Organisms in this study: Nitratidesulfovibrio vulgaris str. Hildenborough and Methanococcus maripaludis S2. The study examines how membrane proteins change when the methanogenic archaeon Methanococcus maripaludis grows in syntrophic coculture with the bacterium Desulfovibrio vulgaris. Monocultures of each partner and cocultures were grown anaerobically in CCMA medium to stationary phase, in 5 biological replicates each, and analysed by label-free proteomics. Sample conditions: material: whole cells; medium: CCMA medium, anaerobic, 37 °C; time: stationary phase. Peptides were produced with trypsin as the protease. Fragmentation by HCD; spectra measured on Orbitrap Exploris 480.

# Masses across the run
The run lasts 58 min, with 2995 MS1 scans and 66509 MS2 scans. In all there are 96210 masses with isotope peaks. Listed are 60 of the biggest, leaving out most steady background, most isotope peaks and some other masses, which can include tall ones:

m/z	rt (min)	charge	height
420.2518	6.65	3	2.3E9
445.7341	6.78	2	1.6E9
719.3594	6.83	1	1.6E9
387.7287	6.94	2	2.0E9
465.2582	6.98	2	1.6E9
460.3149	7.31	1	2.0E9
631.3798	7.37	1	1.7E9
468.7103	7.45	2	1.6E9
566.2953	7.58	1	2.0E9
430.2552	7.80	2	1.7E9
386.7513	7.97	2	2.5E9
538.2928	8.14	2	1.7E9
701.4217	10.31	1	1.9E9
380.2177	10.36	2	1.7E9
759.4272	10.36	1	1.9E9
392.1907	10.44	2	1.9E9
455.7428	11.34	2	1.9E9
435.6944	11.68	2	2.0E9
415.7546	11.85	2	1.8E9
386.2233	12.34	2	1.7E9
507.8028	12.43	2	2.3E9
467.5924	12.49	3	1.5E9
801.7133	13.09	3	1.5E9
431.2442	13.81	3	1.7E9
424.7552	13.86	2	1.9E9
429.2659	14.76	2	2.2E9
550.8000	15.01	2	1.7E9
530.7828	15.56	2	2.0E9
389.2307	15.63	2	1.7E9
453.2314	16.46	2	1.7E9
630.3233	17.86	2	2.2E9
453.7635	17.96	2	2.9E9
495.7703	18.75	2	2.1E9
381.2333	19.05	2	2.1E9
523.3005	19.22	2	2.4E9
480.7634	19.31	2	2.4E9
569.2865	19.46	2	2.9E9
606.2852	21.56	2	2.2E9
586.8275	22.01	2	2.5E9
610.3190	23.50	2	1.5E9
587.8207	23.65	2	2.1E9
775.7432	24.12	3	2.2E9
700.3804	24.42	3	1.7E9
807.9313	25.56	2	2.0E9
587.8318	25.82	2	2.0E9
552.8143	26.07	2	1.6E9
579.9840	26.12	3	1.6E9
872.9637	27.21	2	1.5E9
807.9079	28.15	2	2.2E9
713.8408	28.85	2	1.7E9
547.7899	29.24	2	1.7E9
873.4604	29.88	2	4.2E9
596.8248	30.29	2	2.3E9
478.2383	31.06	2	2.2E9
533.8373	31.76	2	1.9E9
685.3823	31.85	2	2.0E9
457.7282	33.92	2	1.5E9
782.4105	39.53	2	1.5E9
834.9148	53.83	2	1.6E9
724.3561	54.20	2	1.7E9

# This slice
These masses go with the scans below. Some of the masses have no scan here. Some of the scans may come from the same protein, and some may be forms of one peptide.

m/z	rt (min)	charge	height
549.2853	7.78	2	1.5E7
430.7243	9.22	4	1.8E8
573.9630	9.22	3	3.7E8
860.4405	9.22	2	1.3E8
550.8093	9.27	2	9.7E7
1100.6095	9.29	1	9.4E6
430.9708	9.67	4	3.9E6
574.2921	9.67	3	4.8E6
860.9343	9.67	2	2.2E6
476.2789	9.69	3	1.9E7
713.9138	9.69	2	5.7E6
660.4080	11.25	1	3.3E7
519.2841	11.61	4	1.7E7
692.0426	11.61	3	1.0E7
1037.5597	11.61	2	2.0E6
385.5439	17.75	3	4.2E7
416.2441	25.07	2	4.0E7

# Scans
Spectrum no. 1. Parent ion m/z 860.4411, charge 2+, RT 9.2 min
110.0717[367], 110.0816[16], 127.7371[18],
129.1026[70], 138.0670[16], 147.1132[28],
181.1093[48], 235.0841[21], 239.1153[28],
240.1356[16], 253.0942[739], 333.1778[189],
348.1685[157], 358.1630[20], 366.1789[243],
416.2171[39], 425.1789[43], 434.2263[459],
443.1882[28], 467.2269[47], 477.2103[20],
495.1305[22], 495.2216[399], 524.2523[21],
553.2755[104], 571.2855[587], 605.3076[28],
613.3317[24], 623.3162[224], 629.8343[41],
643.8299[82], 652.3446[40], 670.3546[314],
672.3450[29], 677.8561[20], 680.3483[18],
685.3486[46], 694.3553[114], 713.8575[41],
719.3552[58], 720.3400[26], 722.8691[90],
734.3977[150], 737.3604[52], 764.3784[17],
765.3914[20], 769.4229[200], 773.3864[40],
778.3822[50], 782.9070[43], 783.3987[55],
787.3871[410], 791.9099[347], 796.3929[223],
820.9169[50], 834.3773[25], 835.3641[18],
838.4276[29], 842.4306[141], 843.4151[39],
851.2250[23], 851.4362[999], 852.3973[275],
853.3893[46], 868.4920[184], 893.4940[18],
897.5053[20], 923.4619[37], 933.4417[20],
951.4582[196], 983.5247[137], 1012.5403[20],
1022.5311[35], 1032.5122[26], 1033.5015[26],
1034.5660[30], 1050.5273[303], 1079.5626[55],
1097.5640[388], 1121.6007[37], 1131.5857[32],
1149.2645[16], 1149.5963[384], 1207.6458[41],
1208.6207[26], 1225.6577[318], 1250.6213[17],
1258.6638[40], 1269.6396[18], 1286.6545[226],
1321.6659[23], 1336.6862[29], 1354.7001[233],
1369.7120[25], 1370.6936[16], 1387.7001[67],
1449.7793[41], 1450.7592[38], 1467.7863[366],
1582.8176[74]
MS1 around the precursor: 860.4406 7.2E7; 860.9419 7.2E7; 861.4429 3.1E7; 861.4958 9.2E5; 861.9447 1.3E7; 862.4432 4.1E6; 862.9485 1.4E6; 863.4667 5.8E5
Plausible peptides:
1. HDLEKNDVVVHTGEK | near certain
From: Pyridine nucleotide-disulfide oxidoreductase (DVU_3212, Q726E1, Nitratidesulfovibrio vulgaris)
Fragment annotation:
ion	m/z
Imm-H	110.0717
y1-H2O	129.1026
y1	147.1132
b2-H2O	235.0841
int HT	239.1153
b2	253.0942
y3	333.1778
b3-H2O	348.1685
int DLE	358.1630
b3	366.1789
y4-H2O	416.2171
int HTGE	425.1789
y4	434.2263
b8-H2O(2+)	467.2269
b4-H2O	477.2103
b4	495.2216
y5-H2O	553.2755
y5	571.2855
b5-H2O	605.3076
y11(2+)	613.3317
b5	623.3162
b11(2+)	643.8299
y6-H2O	652.3446
y6	670.3546
y12(2+)	677.8561
b12-H2O(2+)	685.3486
b12(2+)	694.3553
b13-H2O(2+)	713.8575
b6-H2O	719.3552
b6-NH3	720.3400
b13(2+)	722.8691
y13(2+)	734.3977
b6	737.3604
y7	769.4229
b14-H2O(2+)	778.3822
y14-H2O(2+)	782.9070
y14-NH3(2+)	783.3987
b14(2+)	787.3871
y14(2+)	791.9099
b7-H2O	834.3773
b7-NH3	835.3641
precursor-H2O(2+)	851.4362
y8	868.4920
a8	923.4619
b8-H2O	933.4417
b8	951.4582
y9	983.5247
a9	1022.5311
b9-H2O	1032.5122
b9-NH3	1033.5015
b9	1050.5273
y10	1097.5640
a10	1121.6007
b10-H2O	1131.5857
b10	1149.5963
y11-H2O	1207.6458
y11-NH3	1208.6207
y11	1225.6577
a11	1258.6638
b11	1286.6545
y12-H2O	1336.6862
y12	1354.7001
b12	1387.7001
y13-H2O	1449.7793
y13-NH3	1450.7592
y13	1467.7863
y14	1582.8176

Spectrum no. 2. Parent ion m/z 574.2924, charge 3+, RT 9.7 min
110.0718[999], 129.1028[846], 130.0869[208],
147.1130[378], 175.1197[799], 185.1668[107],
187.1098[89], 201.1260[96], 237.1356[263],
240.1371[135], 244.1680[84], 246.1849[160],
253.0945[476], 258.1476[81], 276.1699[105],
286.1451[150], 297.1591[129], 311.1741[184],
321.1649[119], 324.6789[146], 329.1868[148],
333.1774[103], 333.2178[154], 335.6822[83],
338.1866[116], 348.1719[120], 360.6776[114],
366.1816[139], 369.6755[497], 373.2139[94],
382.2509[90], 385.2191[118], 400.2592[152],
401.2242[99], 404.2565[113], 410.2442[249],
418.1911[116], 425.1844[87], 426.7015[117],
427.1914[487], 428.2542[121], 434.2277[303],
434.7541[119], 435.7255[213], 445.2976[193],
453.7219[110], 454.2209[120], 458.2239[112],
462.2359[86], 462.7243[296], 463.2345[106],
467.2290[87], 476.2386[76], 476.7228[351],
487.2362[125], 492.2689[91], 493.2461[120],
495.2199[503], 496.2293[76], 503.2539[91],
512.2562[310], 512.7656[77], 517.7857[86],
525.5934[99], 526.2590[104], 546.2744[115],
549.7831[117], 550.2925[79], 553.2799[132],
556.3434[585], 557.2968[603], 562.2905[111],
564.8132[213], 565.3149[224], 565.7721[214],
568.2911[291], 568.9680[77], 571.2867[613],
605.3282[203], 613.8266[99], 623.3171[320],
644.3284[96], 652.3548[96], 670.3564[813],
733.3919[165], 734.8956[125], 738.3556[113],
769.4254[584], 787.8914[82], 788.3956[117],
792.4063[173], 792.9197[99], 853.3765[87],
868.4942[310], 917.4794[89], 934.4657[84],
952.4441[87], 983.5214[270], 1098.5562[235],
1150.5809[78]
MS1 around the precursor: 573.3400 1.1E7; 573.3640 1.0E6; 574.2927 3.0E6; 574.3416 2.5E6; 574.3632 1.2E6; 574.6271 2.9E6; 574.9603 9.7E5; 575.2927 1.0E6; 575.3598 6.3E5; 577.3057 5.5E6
Relative to scan 1, this peptide measures about 0.99 Da heavier. Recurring here: that scan's y1, y3, y4, y5, y6, y7, y8 and y9. Shifted by that mass, divided by the ion's charge: that scan's b6 to 738.3556, b8 to 952.4441, b10 to 1150.5809, b11(2+) to 644.3284, b14(2+) to 787.8914.
Plausible peptides:
1. HDLEKN(deam)DVVVHTGEK | near certain
From: Pyridine nucleotide-disulfide oxidoreductase (DVU_3212, Q726E1, Nitratidesulfovibrio vulgaris)
Fragment annotation:
ion	m/z
Imm-H	110.0718
y1-H2O	129.1028
y1-NH3	130.0869
y1	147.1130
int VH	237.1356
b2	253.0945
y2-H2O	258.1476
y5(2+)	286.1451
y3	333.1774
y6(2+)	335.6822
a3	338.1866
b3-H2O	348.1719
b6-H2O(2+)	360.6776
b3	366.1816
b6(2+)	369.6755
y7(2+)	385.2191
b7-H2O(2+)	418.1911
int HTGE	425.1844
b7(2+)	427.1914
y4	434.2277
y8(2+)	434.7541
a4	467.2290
b8(2+)	476.7228
y9(2+)	492.2689
b4	495.2199
b9(2+)	526.2590
y10(2+)	549.7831
y5-H2O	553.2799
precursor-H2O(3+)	568.2911
y5	571.2867
y11(2+)	613.8266
b5	623.3171
b11(2+)	644.3284
y6-H2O	652.3548
y6	670.3564
y13(2+)	734.8956
b6	738.3556
y7	769.4254
b14(2+)	787.8914
b14(2+) isotope	788.3956
y14(2+)	792.4063
b7	853.3765
y8	868.4942
b8	952.4441
y9	983.5214
y10	1098.5562
b10	1150.5809

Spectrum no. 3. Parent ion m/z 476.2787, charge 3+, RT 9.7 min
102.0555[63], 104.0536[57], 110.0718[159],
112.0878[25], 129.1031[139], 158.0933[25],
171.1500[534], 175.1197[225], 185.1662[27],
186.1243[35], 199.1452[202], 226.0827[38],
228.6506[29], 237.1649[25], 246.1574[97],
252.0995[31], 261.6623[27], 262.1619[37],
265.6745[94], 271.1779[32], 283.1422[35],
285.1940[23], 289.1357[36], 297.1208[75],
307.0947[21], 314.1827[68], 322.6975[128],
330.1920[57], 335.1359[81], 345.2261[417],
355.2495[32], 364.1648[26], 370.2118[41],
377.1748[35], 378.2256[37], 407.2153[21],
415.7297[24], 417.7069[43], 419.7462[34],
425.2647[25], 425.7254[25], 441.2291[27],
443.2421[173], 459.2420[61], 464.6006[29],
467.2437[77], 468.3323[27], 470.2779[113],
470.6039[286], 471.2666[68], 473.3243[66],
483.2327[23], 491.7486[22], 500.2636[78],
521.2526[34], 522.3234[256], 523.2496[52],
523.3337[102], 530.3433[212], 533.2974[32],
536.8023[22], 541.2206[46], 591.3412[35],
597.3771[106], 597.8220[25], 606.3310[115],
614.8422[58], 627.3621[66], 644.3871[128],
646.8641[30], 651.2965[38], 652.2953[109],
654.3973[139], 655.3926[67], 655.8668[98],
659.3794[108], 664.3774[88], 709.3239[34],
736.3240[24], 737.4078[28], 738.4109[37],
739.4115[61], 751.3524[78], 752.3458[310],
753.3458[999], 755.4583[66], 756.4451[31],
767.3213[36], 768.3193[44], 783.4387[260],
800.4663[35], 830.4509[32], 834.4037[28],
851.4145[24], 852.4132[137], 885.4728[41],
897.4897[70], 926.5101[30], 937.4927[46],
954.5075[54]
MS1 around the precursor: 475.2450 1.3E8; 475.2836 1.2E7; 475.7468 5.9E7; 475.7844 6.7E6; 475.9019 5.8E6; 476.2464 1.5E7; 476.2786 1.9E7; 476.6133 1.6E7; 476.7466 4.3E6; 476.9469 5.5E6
Plausible peptides:
1. VVRLEGENGKVAR | near certain
From: Pyridine nucleotide-disulfide oxidoreductase (DVU_3212, Q726E1, Nitratidesulfovibrio vulgaris)
Fragment annotation:
ion	m/z
Imm-E	102.0555
Imm-R-NH3	112.0878
y1-NH3	158.0933
a2	171.1500
y1	175.1197
int GK	186.1243
b2	199.1452
y4-NH3(2+)	228.6506
y4(2+)	237.1649
y2	246.1574
y5(2+)	265.6745
int GKV	285.1940
y6-NH3(2+)	314.1827
y6(2+)	322.6975
y3	345.2261
b3	355.2495
y8-NH3(2+)	407.2153
y8(2+)	415.7297
b4	468.3323
precursor-H2O(3+)	470.2779
precursor-NH3(3+)	470.6039
y4	473.3243
y5	530.3433
b11(2+)	591.3412
b5	597.3771
y11-NH3(2+)	606.3310
y11(2+)	614.8422
y6-NH3	627.3621
y6	644.3871
b6	654.3973
y12-NH3(2+)	655.8668
y12(2+)	664.3774
b7	783.4387
y8	830.4509
b8	897.4897
a9	926.5101
b9	954.5075

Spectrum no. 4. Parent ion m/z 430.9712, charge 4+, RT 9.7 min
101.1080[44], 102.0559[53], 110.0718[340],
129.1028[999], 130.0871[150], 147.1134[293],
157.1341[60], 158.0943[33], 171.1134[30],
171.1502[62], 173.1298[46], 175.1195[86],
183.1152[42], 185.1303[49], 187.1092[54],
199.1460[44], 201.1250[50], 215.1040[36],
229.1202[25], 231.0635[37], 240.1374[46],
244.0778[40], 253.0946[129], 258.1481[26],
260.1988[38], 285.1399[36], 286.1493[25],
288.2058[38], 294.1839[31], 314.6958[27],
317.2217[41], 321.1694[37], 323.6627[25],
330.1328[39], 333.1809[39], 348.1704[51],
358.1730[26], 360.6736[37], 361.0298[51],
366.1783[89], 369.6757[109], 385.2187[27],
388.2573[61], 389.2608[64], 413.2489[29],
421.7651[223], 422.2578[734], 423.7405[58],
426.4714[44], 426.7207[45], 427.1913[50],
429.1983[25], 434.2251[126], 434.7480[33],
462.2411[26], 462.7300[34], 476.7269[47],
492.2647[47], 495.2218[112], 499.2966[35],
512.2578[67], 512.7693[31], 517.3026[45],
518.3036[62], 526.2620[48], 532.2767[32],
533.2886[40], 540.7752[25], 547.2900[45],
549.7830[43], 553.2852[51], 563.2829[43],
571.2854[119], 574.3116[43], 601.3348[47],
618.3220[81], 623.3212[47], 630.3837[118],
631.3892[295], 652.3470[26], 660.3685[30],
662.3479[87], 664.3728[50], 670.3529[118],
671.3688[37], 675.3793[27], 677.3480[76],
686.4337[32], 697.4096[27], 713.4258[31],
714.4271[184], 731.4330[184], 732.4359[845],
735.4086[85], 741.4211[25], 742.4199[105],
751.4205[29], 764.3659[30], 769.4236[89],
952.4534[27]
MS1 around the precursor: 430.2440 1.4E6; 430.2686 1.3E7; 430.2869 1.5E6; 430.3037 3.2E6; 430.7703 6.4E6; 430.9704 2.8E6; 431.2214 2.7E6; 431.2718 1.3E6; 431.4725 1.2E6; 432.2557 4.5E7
Same neutral mass as scan 2, in a different charge state and at about the same time. The peaks in common include that scan's y5, y5(2+), y6, y7, y7(2+), y8(2+), y9(2+) and y10(2+).
Plausible peptides:
1. HDLEKN(deam)DVVVHTGEK | near certain
From: Pyridine nucleotide-disulfide oxidoreductase (DVU_3212, Q726E1, Nitratidesulfovibrio vulgaris)
Fragment annotation:
ion	m/z
Imm-K	101.1080
Imm-E	102.0559
Imm-H	110.0718
y1-H2O	129.1028
y1-NH3	130.0871
y1	147.1134
b2	253.0946
y2-H2O	258.1481
y5(2+)	286.1493
int N(deam)DV	330.1328
y3	333.1809
b3-H2O	348.1704
b6-H2O(2+)	360.6736
b3	366.1783
b6(2+)	369.6757
y7(2+)	385.2187
precursor-H2O(4+)	426.4714
precursor-NH3(4+)	426.7207
b7(2+)	427.1913
int N(deam)DVV	429.1983
y4	434.2251
y8(2+)	434.7480
b8(2+)	476.7269
y9(2+)	492.2647
b4	495.2218
b9(2+)	526.2620
y10-H2O(2+)	540.7752
y10(2+)	549.7830
y5-H2O	553.2852
y5	571.2854
b5	623.3212
y6-H2O	652.3470
y6	670.3529
y7-H2O	751.4205
y7	769.4236
b8	952.4534

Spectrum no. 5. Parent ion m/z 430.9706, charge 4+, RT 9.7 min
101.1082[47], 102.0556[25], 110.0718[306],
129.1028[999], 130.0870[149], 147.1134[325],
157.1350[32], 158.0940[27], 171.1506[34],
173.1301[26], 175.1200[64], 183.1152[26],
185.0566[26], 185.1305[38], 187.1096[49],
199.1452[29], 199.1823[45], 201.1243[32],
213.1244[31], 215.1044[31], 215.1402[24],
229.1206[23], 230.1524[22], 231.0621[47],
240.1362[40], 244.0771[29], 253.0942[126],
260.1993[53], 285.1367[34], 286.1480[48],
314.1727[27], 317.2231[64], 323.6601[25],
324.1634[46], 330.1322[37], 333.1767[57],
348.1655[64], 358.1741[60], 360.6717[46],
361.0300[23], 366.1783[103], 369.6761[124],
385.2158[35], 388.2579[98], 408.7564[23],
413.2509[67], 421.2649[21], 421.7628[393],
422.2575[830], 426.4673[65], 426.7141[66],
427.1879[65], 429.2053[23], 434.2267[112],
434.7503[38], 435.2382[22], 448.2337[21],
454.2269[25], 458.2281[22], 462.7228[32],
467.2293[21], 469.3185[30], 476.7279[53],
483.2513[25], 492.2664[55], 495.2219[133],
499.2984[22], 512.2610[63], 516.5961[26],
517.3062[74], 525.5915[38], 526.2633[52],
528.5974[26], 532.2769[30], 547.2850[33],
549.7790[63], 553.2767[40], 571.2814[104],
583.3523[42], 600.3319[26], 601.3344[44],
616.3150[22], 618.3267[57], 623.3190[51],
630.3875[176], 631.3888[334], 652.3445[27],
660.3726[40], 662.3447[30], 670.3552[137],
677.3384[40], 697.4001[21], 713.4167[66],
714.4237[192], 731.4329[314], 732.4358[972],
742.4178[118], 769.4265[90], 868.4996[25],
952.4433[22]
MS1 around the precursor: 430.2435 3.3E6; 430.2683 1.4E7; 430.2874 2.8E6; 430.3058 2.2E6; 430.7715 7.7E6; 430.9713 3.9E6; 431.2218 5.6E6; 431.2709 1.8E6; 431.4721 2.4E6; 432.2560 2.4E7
Same neutral mass as scan 2, in a different charge state and at about the same time. Shared peaks include that scan's y5(2+), y6, y7, y7(2+), y8, y8(2+), y9(2+) and y10(2+).
Plausible peptides:
1. HDLEKN(deam)DVVVHTGEK | near certain
From: Pyridine nucleotide-disulfide oxidoreductase (DVU_3212, Q726E1, Nitratidesulfovibrio vulgaris)
Fragment annotation:
ion	m/z
Imm-K	101.1082
Imm-E	102.0556
Imm-H	110.0718
y1-H2O	129.1028
y1-NH3	130.0870
y1	147.1134
b2	253.0942
y5(2+)	286.1480
int DVV	314.1727
int N(deam)DV	330.1322
y3	333.1767
b3-H2O	348.1655
b6-H2O(2+)	360.6717
b3	366.1783
b6(2+)	369.6761
y7(2+)	385.2158
precursor-H2O(4+)	426.4673
precursor-NH3(4+)	426.7141
b7(2+)	427.1879
y4	434.2267
y8(2+)	434.7503
int KN(deam)DV	458.2281
a4	467.2293
b8(2+)	476.7279
y9-H2O(2+)	483.2513
y9(2+)	492.2664
b4	495.2219
b14(3+)	525.5915
b9(2+)	526.2633
y14(3+)	528.5974
y10(2+)	549.7790
y5-H2O	553.2767
y5	571.2814
b5	623.3190
y6-H2O	652.3445
y6	670.3552
y7	769.4265
y8	868.4996
b8	952.4433

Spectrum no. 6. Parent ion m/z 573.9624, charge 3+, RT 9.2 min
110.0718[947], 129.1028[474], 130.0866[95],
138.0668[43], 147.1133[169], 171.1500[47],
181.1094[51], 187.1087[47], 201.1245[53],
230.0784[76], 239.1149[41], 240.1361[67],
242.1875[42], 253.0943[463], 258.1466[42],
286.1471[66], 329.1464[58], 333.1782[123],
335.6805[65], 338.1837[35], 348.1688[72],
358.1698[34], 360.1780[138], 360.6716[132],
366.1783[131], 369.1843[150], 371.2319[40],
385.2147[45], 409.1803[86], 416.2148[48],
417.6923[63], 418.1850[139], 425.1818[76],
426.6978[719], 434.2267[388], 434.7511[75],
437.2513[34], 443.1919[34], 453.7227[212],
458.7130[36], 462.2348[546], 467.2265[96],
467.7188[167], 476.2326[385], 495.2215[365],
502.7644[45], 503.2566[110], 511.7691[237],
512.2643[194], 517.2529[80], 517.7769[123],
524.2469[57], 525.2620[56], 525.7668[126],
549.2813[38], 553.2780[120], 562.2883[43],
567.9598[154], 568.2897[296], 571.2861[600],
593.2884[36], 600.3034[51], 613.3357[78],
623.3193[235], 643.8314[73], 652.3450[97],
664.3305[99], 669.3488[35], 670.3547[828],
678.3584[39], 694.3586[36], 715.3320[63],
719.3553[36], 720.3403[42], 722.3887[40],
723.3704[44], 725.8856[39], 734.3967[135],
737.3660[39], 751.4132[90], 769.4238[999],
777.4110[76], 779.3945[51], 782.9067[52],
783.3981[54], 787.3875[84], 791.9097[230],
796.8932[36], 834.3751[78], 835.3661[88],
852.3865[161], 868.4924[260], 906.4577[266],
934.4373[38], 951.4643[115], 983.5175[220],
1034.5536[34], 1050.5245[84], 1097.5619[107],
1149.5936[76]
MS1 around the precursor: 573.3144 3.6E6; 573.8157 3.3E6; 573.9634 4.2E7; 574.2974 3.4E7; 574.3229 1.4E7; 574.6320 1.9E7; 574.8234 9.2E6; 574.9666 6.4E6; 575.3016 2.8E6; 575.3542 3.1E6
Same neutral mass as scan 1, in a different charge state and at about the same time. The peaks in common include that scan's y6, y7, y8, y9, y10, y11(2+), y13(2+) and y14(2+).
Plausible peptides:
1. HDLEKNDVVVHTGEK | near certain
From: Pyridine nucleotide-disulfide oxidoreductase (DVU_3212, Q726E1, Nitratidesulfovibrio vulgaris)
Fragment annotation:
ion	m/z
Imm-H	110.0718
y1-H2O	129.1028
y1-NH3	130.0866
y1	147.1133
int ND	230.0784
int HT	239.1149
b2	253.0943
y2-H2O	258.1466
y5(2+)	286.1471
int NDV	329.1464
y3	333.1782
y6(2+)	335.6805
a3	338.1837
b3-H2O	348.1688
b6-H2O(2+)	360.1780
b6-NH3(2+)	360.6716
b3	366.1783
b6(2+)	369.1843
int LEK	371.2319
y7(2+)	385.2147
y4-H2O	416.2148
b7-H2O(2+)	417.6923
b7-NH3(2+)	418.1850
int HTGE	425.1818
b7(2+)	426.6978
y4	434.2267
y8(2+)	434.7511
int VVHT	437.2513
b8-H2O(2+)	467.2265
b8-NH3(2+)	467.7188
b8(2+)	476.2326
b4	495.2215
b9-NH3(2+)	517.2529
b9(2+)	525.7668
y10(2+)	549.2813
y5-H2O	553.2780
precursor-H2O(3+)	567.9598
precursor-NH3(3+)	568.2897
y5	571.2861
y11(2+)	613.3357
b5	623.3193
b11(2+)	643.8314
y6-H2O	652.3450
y6	670.3547
b12(2+)	694.3586
b6-H2O	719.3553
b6-NH3	720.3403
y13-NH3(2+)	725.8856
y13(2+)	734.3967
b6	737.3660
y7-H2O	751.4132
y7	769.4238
y14-H2O(2+)	782.9067
y14-NH3(2+)	783.3981
b14(2+)	787.3875
y14(2+)	791.9097
b7-H2O	834.3751
b7-NH3	835.3661
b7	852.3865
y8	868.4924
b8-NH3	934.4373
b8	951.4643
y9	983.5175
b9	1050.5245
y10	1097.5619
b10	1149.5936

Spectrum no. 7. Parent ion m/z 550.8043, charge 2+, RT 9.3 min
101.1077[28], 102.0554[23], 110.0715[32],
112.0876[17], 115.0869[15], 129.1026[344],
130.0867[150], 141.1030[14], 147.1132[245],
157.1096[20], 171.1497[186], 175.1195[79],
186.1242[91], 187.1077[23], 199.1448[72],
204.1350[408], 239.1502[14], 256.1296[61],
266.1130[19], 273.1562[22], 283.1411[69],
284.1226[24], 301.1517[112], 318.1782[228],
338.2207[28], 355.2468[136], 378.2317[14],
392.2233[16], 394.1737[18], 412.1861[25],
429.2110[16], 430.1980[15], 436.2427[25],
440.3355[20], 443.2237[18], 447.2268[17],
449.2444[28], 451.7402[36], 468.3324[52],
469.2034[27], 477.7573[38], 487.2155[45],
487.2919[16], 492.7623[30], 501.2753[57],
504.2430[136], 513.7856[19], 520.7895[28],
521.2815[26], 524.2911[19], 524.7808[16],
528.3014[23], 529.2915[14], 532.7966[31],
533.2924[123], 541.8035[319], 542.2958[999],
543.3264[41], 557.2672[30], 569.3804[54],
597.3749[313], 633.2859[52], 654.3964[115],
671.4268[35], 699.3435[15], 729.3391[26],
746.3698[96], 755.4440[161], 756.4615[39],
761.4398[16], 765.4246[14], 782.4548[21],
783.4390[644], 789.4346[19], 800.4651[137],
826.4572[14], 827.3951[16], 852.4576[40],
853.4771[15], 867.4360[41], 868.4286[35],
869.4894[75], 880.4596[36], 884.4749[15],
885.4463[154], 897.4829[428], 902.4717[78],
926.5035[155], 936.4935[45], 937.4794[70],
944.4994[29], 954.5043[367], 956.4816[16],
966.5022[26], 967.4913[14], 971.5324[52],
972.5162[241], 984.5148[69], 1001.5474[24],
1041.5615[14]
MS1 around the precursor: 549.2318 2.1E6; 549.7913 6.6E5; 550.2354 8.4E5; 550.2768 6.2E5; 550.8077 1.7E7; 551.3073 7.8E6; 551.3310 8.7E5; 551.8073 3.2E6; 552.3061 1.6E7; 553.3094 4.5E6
Relative to scan 3, the neutral mass is about 326.22 Da lighter. Shared peaks include scan 3's b2, b3, b4, b5, b6, b7, b8 and b9. Shifted by that mass, divided by the ion's charge: scan 3's y8 to 504.2430 (y5 here), y11(2+) to 451.7402 (y8(2+) here), y12(2+) to 501.2753 (y9(2+) here).
Plausible peptides:
1. VVRLEGENGK | very likely
From: Pyridine nucleotide-disulfide oxidoreductase (DVU_3212, Q726E1, Nitratidesulfovibrio vulgaris)
Fragment annotation:
ion	m/z
Imm-K	101.1077
Imm-E	102.0554
Imm-R-NH3	112.0876
y1-H2O	129.1026
y1-NH3	130.0867
y1	147.1132
a2	171.1497
y2-H2O	186.1242
y2-NH3	187.1077
b2	199.1448
y2	204.1350
y3-NH3	301.1517
y3	318.1782
b3-NH3	338.2207
b3	355.2468
b7(2+)	392.2233
y4-H2O	429.2110
y4-NH3	430.1980
a4	440.3355
y8-NH3(2+)	443.2237
b8(2+)	449.2444
y8(2+)	451.7402
b4	468.3324
b9(2+)	477.7573
y5-NH3	487.2155
y9-NH3(2+)	492.7623
y9(2+)	501.2753
y5	504.2430
precursor-H2O(2+)	541.8035
precursor-NH3(2+)	542.2958
a5	569.3804
b5	597.3749
y6	633.2859
b6	654.3964
y7-NH3	729.3391
y7	746.3698
a7	755.4440
b7-H2O	765.4246
b7	783.4390
a8	869.4894
b8-NH3	880.4596
y8-NH3	885.4463
b8	897.4829
y8	902.4717
a9	926.5035
b9-H2O	936.4935
b9-NH3	937.4794
b9	954.5043
y9-NH3	984.5148
y9	1001.5474

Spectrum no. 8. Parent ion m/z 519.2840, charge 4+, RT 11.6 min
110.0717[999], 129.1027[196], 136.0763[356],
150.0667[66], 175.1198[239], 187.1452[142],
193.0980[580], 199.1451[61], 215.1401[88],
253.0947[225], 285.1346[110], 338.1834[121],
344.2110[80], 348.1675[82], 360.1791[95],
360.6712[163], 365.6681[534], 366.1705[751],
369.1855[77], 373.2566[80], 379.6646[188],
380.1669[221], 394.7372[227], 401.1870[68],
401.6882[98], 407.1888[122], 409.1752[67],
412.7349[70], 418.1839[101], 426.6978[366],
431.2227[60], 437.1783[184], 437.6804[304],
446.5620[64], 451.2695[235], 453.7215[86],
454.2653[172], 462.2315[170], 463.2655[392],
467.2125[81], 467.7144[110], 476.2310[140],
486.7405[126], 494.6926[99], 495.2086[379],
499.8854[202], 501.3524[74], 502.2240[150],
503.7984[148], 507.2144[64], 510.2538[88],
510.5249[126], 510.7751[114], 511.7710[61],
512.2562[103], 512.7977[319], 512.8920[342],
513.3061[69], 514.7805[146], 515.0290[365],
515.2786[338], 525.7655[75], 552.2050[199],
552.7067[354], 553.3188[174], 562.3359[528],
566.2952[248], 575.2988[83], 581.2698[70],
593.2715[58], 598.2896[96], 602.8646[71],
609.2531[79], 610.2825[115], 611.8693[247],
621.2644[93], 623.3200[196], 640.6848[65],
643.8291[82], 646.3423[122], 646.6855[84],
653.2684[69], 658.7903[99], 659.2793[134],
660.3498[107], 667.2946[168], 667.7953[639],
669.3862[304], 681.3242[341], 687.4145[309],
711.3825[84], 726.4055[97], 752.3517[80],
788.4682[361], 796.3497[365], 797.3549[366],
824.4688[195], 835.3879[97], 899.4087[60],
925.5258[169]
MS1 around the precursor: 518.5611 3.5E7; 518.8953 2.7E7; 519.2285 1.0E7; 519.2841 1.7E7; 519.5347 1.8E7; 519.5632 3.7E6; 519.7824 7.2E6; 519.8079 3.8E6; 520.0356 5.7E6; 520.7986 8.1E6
Against scan 1, the neutral mass is about 354.24 Da heavier. Shared peaks include scan 1's b2, b5 and b11(2+). Moved by the same mass: that scan's y1 to 501.3524 (y4 here), y3 to 687.4145 (y6 here), y4 to 788.4682 (y7 here), y5 to 925.5258 (y8 here).
Plausible peptides:
1. HDLEKNDVVVHTGEKVVR | near certain
From: Pyridine nucleotide-disulfide oxidoreductase (DVU_3212, Q726E1, Nitratidesulfovibrio vulgaris)
Fragment annotation:
ion	m/z
Imm-H	110.0717
y1	175.1198
int VV	199.1451
b2	253.0947
a3	338.1834
y6(2+)	344.2110
b3-H2O	348.1675
b6-H2O(2+)	360.1791
b6-NH3(2+)	360.6712
b6(2+)	369.1855
y3	373.2566
y7(2+)	394.7372
b7-NH3(2+)	418.1839
b7(2+)	426.6978
y8-H2O(2+)	454.2653
y8(2+)	463.2655
b8-NH3(2+)	467.7144
b8(2+)	476.2310
y4	501.3524
y9-H2O(2+)	503.7984
y9(2+)	512.7977
precursor-H2O(4+)	514.7805
precursor-NH3(4+)	515.0290
precursor-NH3(4+) isotope	515.2786
b9(2+)	525.7655
y10(2+)	562.3359
b10-H2O(2+)	566.2952
b10(2+)	575.2988
y11-H2O(2+)	602.8646
y11(2+)	611.8693
b5	623.3200
b11(2+)	643.8291
y12(2+)	669.3862
y6	687.4145
y13(2+)	726.4055
y7	788.4682
y8	925.5258
Looks chimeric with: GYDREHDDDLYR, 3+, precursor 518.56. Ions: y3 451.2695, b5 621.2644, y5 681.3242, y6 796.3497

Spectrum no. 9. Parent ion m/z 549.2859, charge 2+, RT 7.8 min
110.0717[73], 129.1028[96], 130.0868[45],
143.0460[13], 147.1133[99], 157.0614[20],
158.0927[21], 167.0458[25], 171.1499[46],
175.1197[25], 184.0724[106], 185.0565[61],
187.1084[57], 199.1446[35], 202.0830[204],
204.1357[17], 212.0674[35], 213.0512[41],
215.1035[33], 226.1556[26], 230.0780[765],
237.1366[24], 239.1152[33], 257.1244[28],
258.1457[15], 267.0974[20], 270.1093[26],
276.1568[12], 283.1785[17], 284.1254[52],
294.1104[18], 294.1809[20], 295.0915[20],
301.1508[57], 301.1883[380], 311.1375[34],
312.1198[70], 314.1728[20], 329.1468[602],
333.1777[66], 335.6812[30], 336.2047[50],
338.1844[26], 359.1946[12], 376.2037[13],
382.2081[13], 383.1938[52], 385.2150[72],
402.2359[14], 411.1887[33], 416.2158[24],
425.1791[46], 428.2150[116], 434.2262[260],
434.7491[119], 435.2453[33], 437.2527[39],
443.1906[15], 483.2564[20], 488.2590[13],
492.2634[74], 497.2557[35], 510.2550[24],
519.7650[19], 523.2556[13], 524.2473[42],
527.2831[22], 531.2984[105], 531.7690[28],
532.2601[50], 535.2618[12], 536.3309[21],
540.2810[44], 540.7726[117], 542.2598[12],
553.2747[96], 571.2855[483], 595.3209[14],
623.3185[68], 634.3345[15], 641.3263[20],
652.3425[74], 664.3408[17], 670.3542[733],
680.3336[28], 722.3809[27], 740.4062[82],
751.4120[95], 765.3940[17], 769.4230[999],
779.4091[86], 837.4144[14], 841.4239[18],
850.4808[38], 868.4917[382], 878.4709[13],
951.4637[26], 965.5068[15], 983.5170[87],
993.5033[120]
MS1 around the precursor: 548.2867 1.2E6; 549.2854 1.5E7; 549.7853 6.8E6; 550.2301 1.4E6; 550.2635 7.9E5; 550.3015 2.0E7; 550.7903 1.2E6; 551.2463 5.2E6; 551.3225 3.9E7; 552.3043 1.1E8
Relative to scan 6, the neutral mass is about 622.31 Da lighter. Shared peaks include scan 6's y5, y6, y6(2+), y7, y7(2+), y8, y8(2+) and y9. Moved by the same mass: scan 6's b7 to 230.0780 (b2 here), b8 to 329.1468 (b3 here), b9 to 428.2150 (b4 here), b10 to 527.2831 (b5 here).
Plausible peptides:
1. NDVVVHTGEK | near certain
From: Pyridine nucleotide-disulfide oxidoreductase (DVU_3212, Q726E1, Nitratidesulfovibrio vulgaris)
Fragment annotation:
ion	m/z
Imm-H	110.0717
y1-H2O	129.1028
y1-NH3	130.0868
y1	147.1133
int VV-CO	171.1499
int DV-CO	187.1084
int VV	199.1446
a2	202.0830
b2-H2O	212.0674
b2-NH3	213.0512
int DV	215.1035
b2	230.0780
int VH	237.1366
int HT	239.1152
y2-H2O	258.1457
y2	276.1568
a3	301.1508
b3-H2O	311.1375
b3-NH3	312.1198
int DVV	314.1728
b3	329.1468
y3	333.1777
y6(2+)	335.6812
int VVH	336.2047
int VHT	338.1844
y7(2+)	385.2150
b4-NH3	411.1887
y4-H2O	416.2158
int HTGE	425.1791
b4	428.2150
y4	434.2262
y8(2+)	434.7491
int VVHT	437.2527
y9-H2O(2+)	483.2564
y9(2+)	492.2634
b5-NH3	510.2550
b5	527.2831
precursor-H2O(2+)	540.2810
precursor-NH3(2+)	540.7726
y5-H2O	553.2747
y5	571.2855
y6-H2O	652.3425
b6	664.3408
y6	670.3542
y7-H2O	751.4120
b7	765.3940
y7	769.4230
y8-H2O	850.4808
y8	868.4917
b9	951.4637
y9-H2O	965.5068
y9	983.5170

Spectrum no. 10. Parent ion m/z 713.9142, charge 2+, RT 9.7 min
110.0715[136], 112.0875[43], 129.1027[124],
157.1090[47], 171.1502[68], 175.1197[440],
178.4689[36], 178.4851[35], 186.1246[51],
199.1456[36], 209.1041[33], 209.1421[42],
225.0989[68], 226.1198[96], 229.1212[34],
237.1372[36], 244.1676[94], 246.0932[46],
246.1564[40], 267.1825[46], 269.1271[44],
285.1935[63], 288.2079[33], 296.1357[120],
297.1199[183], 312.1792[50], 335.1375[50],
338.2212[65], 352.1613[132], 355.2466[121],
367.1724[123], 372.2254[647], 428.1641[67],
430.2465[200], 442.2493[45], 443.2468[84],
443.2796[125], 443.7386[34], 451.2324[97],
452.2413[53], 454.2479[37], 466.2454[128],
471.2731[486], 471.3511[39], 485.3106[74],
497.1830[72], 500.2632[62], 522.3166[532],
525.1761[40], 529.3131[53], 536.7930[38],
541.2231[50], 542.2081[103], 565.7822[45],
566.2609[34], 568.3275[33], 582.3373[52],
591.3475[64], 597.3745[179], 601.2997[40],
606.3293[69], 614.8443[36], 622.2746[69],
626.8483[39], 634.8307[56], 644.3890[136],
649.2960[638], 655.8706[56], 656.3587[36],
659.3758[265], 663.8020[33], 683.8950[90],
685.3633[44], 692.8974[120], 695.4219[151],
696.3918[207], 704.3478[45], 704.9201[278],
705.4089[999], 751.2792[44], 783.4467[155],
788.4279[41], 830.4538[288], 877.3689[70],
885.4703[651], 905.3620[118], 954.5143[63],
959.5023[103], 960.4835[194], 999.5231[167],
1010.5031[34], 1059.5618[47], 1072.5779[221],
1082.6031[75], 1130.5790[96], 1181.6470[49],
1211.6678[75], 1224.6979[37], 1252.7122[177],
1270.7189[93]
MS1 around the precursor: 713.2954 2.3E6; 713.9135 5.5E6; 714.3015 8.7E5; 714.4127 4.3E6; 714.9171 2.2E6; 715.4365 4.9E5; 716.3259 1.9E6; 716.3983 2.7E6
Same neutral mass as scan 3, in a different charge state and at about the same time. Recurring here: that scan's b5, b7, b9, y1, y2, y6, y8 and y11(2+).
Plausible peptides:
1. VVRLEGENGKVAR | near certain
From: Pyridine nucleotide-disulfide oxidoreductase (DVU_3212, Q726E1, Nitratidesulfovibrio vulgaris)
Fragment annotation:
ion	m/z
Imm-R-NH3	112.0875
y1-H2O	157.1090
a2	171.1502
y1	175.1197
b2	199.1456
y2	246.1564
int GKV	285.1935
b3-NH3	338.2212
b3	355.2466
y10(2+)	536.7930
b11-H2O(2+)	582.3373
b5	597.3745
y11-NH3(2+)	606.3293
y11(2+)	614.8443
b12(2+)	626.8483
y6	644.3890
y12-NH3(2+)	655.8706
precursor-NH3(2+)	705.4089
b7	783.4467
y8	830.4538
b9	954.5143
y9	959.5023
y10	1072.5779
b10	1082.6031
b11	1181.6470
y11-NH3	1211.6678
b12	1252.7122

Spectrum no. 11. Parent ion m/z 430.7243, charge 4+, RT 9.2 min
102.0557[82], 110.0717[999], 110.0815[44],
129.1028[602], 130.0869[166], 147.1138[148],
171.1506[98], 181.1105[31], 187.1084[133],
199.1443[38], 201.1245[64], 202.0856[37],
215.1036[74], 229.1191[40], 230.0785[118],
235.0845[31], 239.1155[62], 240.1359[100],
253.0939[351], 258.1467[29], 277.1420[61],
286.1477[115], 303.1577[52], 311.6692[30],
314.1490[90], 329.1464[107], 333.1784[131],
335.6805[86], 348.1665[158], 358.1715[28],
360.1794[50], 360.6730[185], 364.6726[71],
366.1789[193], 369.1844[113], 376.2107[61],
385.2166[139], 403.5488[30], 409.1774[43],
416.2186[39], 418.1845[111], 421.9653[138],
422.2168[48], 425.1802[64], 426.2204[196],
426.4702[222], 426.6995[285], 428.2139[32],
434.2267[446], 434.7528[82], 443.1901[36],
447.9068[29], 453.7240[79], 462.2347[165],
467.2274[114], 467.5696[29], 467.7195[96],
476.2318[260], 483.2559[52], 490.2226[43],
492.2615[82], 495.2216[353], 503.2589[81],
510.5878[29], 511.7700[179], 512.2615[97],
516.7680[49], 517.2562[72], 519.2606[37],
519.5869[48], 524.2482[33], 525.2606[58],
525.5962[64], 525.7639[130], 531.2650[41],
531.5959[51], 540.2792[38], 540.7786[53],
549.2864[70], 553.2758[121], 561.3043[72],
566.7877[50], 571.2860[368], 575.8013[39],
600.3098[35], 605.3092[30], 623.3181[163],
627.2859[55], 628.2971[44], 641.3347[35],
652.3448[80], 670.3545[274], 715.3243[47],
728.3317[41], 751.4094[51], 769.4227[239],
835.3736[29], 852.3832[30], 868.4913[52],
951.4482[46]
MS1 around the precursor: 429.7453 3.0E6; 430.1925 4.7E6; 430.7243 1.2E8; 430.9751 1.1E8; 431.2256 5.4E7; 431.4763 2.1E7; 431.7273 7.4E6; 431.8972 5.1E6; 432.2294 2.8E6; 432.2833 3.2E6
The same neutral mass as scan 1, at another charge and at about the same time. Shared peaks include scan 1's b8, y1, y3, y4, y5, y6, y7 and y8.
Plausible peptides:
1. HDLEKNDVVVHTGEK | near certain
From: Pyridine nucleotide-disulfide oxidoreductase (DVU_3212, Q726E1, Nitratidesulfovibrio vulgaris)
Fragment annotation:
ion	m/z
Imm-E	102.0557
Imm-H	110.0717
y1-H2O	129.1028
y1-NH3	130.0869
y1	147.1138
int VV-CO	171.1506
int DV-CO	187.1084
int VV	199.1443
int DL-CO	201.1245
int DV	215.1036
int DL	229.1191
int ND	230.0785
b2-H2O	235.0845
int HT	239.1155
b2	253.0939
y2-H2O	258.1467
y5-H2O(2+)	277.1420
y5(2+)	286.1477
b5-H2O(2+)	303.1577
int NDV	329.1464
y3	333.1784
y6(2+)	335.6805
b3-H2O	348.1665
int KND	358.1715
b6-H2O(2+)	360.1794
b6-NH3(2+)	360.6730
b3	366.1789
b6(2+)	369.1844
y7-H2O(2+)	376.2107
y7(2+)	385.2166
y4-H2O	416.2186
b7-NH3(2+)	418.1845
int HTGE	425.1802
precursor-H2O(4+)	426.2204
precursor-NH3(4+)	426.4702
b7(2+)	426.6995
int NDVV	428.2139
y4	434.2267
y8(2+)	434.7528
b8-H2O(2+)	467.2274
b8-NH3(2+)	467.7195
b8(2+)	476.2318
y9-H2O(2+)	483.2559
y9(2+)	492.2615
b4	495.2216
b9-NH3(2+)	517.2562
b14(3+)	525.2606
b14(3+) isotope	525.5962
b9(2+)	525.7639
y10-H2O(2+)	540.2792
y10(2+)	549.2864
y5-H2O	553.2758
b10-NH3(2+)	566.7877
y5	571.2860
b5-H2O	605.3092
b5	623.3181
y6-H2O	652.3448
y6	670.3545
y7-H2O	751.4094
y7	769.4227
b7	852.3832
y8	868.4913
b8	951.4482

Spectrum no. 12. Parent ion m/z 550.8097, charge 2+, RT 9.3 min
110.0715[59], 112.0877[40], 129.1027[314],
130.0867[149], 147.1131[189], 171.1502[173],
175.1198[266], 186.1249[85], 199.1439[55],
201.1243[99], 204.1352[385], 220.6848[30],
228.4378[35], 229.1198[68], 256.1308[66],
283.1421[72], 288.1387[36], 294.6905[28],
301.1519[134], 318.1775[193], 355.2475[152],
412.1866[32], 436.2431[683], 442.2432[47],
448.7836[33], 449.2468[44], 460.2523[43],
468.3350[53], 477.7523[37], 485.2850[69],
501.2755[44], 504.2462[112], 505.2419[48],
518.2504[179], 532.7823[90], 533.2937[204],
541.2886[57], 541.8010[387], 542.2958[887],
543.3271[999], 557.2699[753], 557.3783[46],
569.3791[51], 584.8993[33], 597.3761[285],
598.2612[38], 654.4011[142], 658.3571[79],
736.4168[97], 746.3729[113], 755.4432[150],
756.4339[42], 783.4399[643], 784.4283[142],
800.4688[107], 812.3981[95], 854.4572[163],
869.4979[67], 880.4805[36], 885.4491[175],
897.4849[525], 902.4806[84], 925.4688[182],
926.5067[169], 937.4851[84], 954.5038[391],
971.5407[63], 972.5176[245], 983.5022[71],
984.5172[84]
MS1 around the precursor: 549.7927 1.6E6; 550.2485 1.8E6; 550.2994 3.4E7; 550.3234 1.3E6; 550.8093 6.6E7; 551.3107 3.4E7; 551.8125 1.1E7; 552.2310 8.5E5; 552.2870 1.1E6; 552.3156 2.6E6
The same precursor as scan 7 and at about the same time. The peaks in common include that scan's b9(2+), y1, y2, y3, y5, y7, y8 and y9(2+).
Plausible peptides:
1. VVRLEGENGK | near certain
From: Pyridine nucleotide-disulfide oxidoreductase (DVU_3212, Q726E1, Nitratidesulfovibrio vulgaris)
Fragment annotation:
ion	m/z
Imm-R-NH3	112.0877
y1-H2O	129.1027
y1-NH3	130.0867
y1	147.1131
a2	171.1502
y2-H2O	186.1249
b2	199.1439
y2	204.1352
y3-NH3	301.1519
y3	318.1775
b3	355.2475
b8(2+)	449.2468
b4	468.3350
b9(2+)	477.7523
y9(2+)	501.2755
y5	504.2462
precursor-H2O(2+)	541.8010
precursor-NH3(2+)	542.2958
a5	569.3791
b5	597.3761
b6	654.4011
y7	746.3729
a7	755.4432
b7	783.4399
y8-NH3	885.4491
b8	897.4849
y8	902.4806
a9	926.5067
b9-NH3	937.4851
b9	954.5038
y9-NH3	984.5172

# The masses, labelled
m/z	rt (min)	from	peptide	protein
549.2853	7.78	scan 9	NDVVVHTGEK	Pyridine nucleotide-disulfide oxidoreductase (Q726E1)
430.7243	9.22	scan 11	HDLEKNDVVVHTGEK	Pyridine nucleotide-disulfide oxidoreductase (Q726E1)
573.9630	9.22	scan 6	HDLEKNDVVVHTGEK	Pyridine nucleotide-disulfide oxidoreductase (Q726E1)
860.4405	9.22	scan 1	HDLEKNDVVVHTGEK	Pyridine nucleotide-disulfide oxidoreductase (Q726E1)
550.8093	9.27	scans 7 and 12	VVRLEGENGK	Pyridine nucleotide-disulfide oxidoreductase (Q726E1)
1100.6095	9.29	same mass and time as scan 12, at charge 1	VVRLEGENGK	Pyridine nucleotide-disulfide oxidoreductase (Q726E1)
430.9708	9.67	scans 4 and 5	HDLEKN(deam)DVVVHTGEK	Pyridine nucleotide-disulfide oxidoreductase (Q726E1)
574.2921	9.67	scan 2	HDLEKN(deam)DVVVHTGEK	Pyridine nucleotide-disulfide oxidoreductase (Q726E1)
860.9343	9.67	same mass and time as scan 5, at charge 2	HDLEKN(deam)DVVVHTGEK	Pyridine nucleotide-disulfide oxidoreductase (Q726E1)
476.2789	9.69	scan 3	VVRLEGENGKVAR	Pyridine nucleotide-disulfide oxidoreductase (Q726E1)
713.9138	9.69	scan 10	VVRLEGENGKVAR	Pyridine nucleotide-disulfide oxidoreductase (Q726E1)
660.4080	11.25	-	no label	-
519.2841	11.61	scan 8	HDLEKNDVVVHTGEKVVR	Pyridine nucleotide-disulfide oxidoreductase (Q726E1)
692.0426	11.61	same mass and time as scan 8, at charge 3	HDLEKNDVVVHTGEKVVR	Pyridine nucleotide-disulfide oxidoreductase (Q726E1)
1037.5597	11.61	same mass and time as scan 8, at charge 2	HDLEKNDVVVHTGEKVVR	Pyridine nucleotide-disulfide oxidoreductase (Q726E1)
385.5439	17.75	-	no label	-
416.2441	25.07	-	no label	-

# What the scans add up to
- Scans 1, 2, 3, 4, 5, 6, 7, 8, 9, 10, 11 and 12: 5 peptides of Pyridine nucleotide-disulfide oxidoreductase (DVU_3212, Q726E1, Nitratidesulfovibrio vulgaris). These scans cover residues 209-236 of its 569 residues.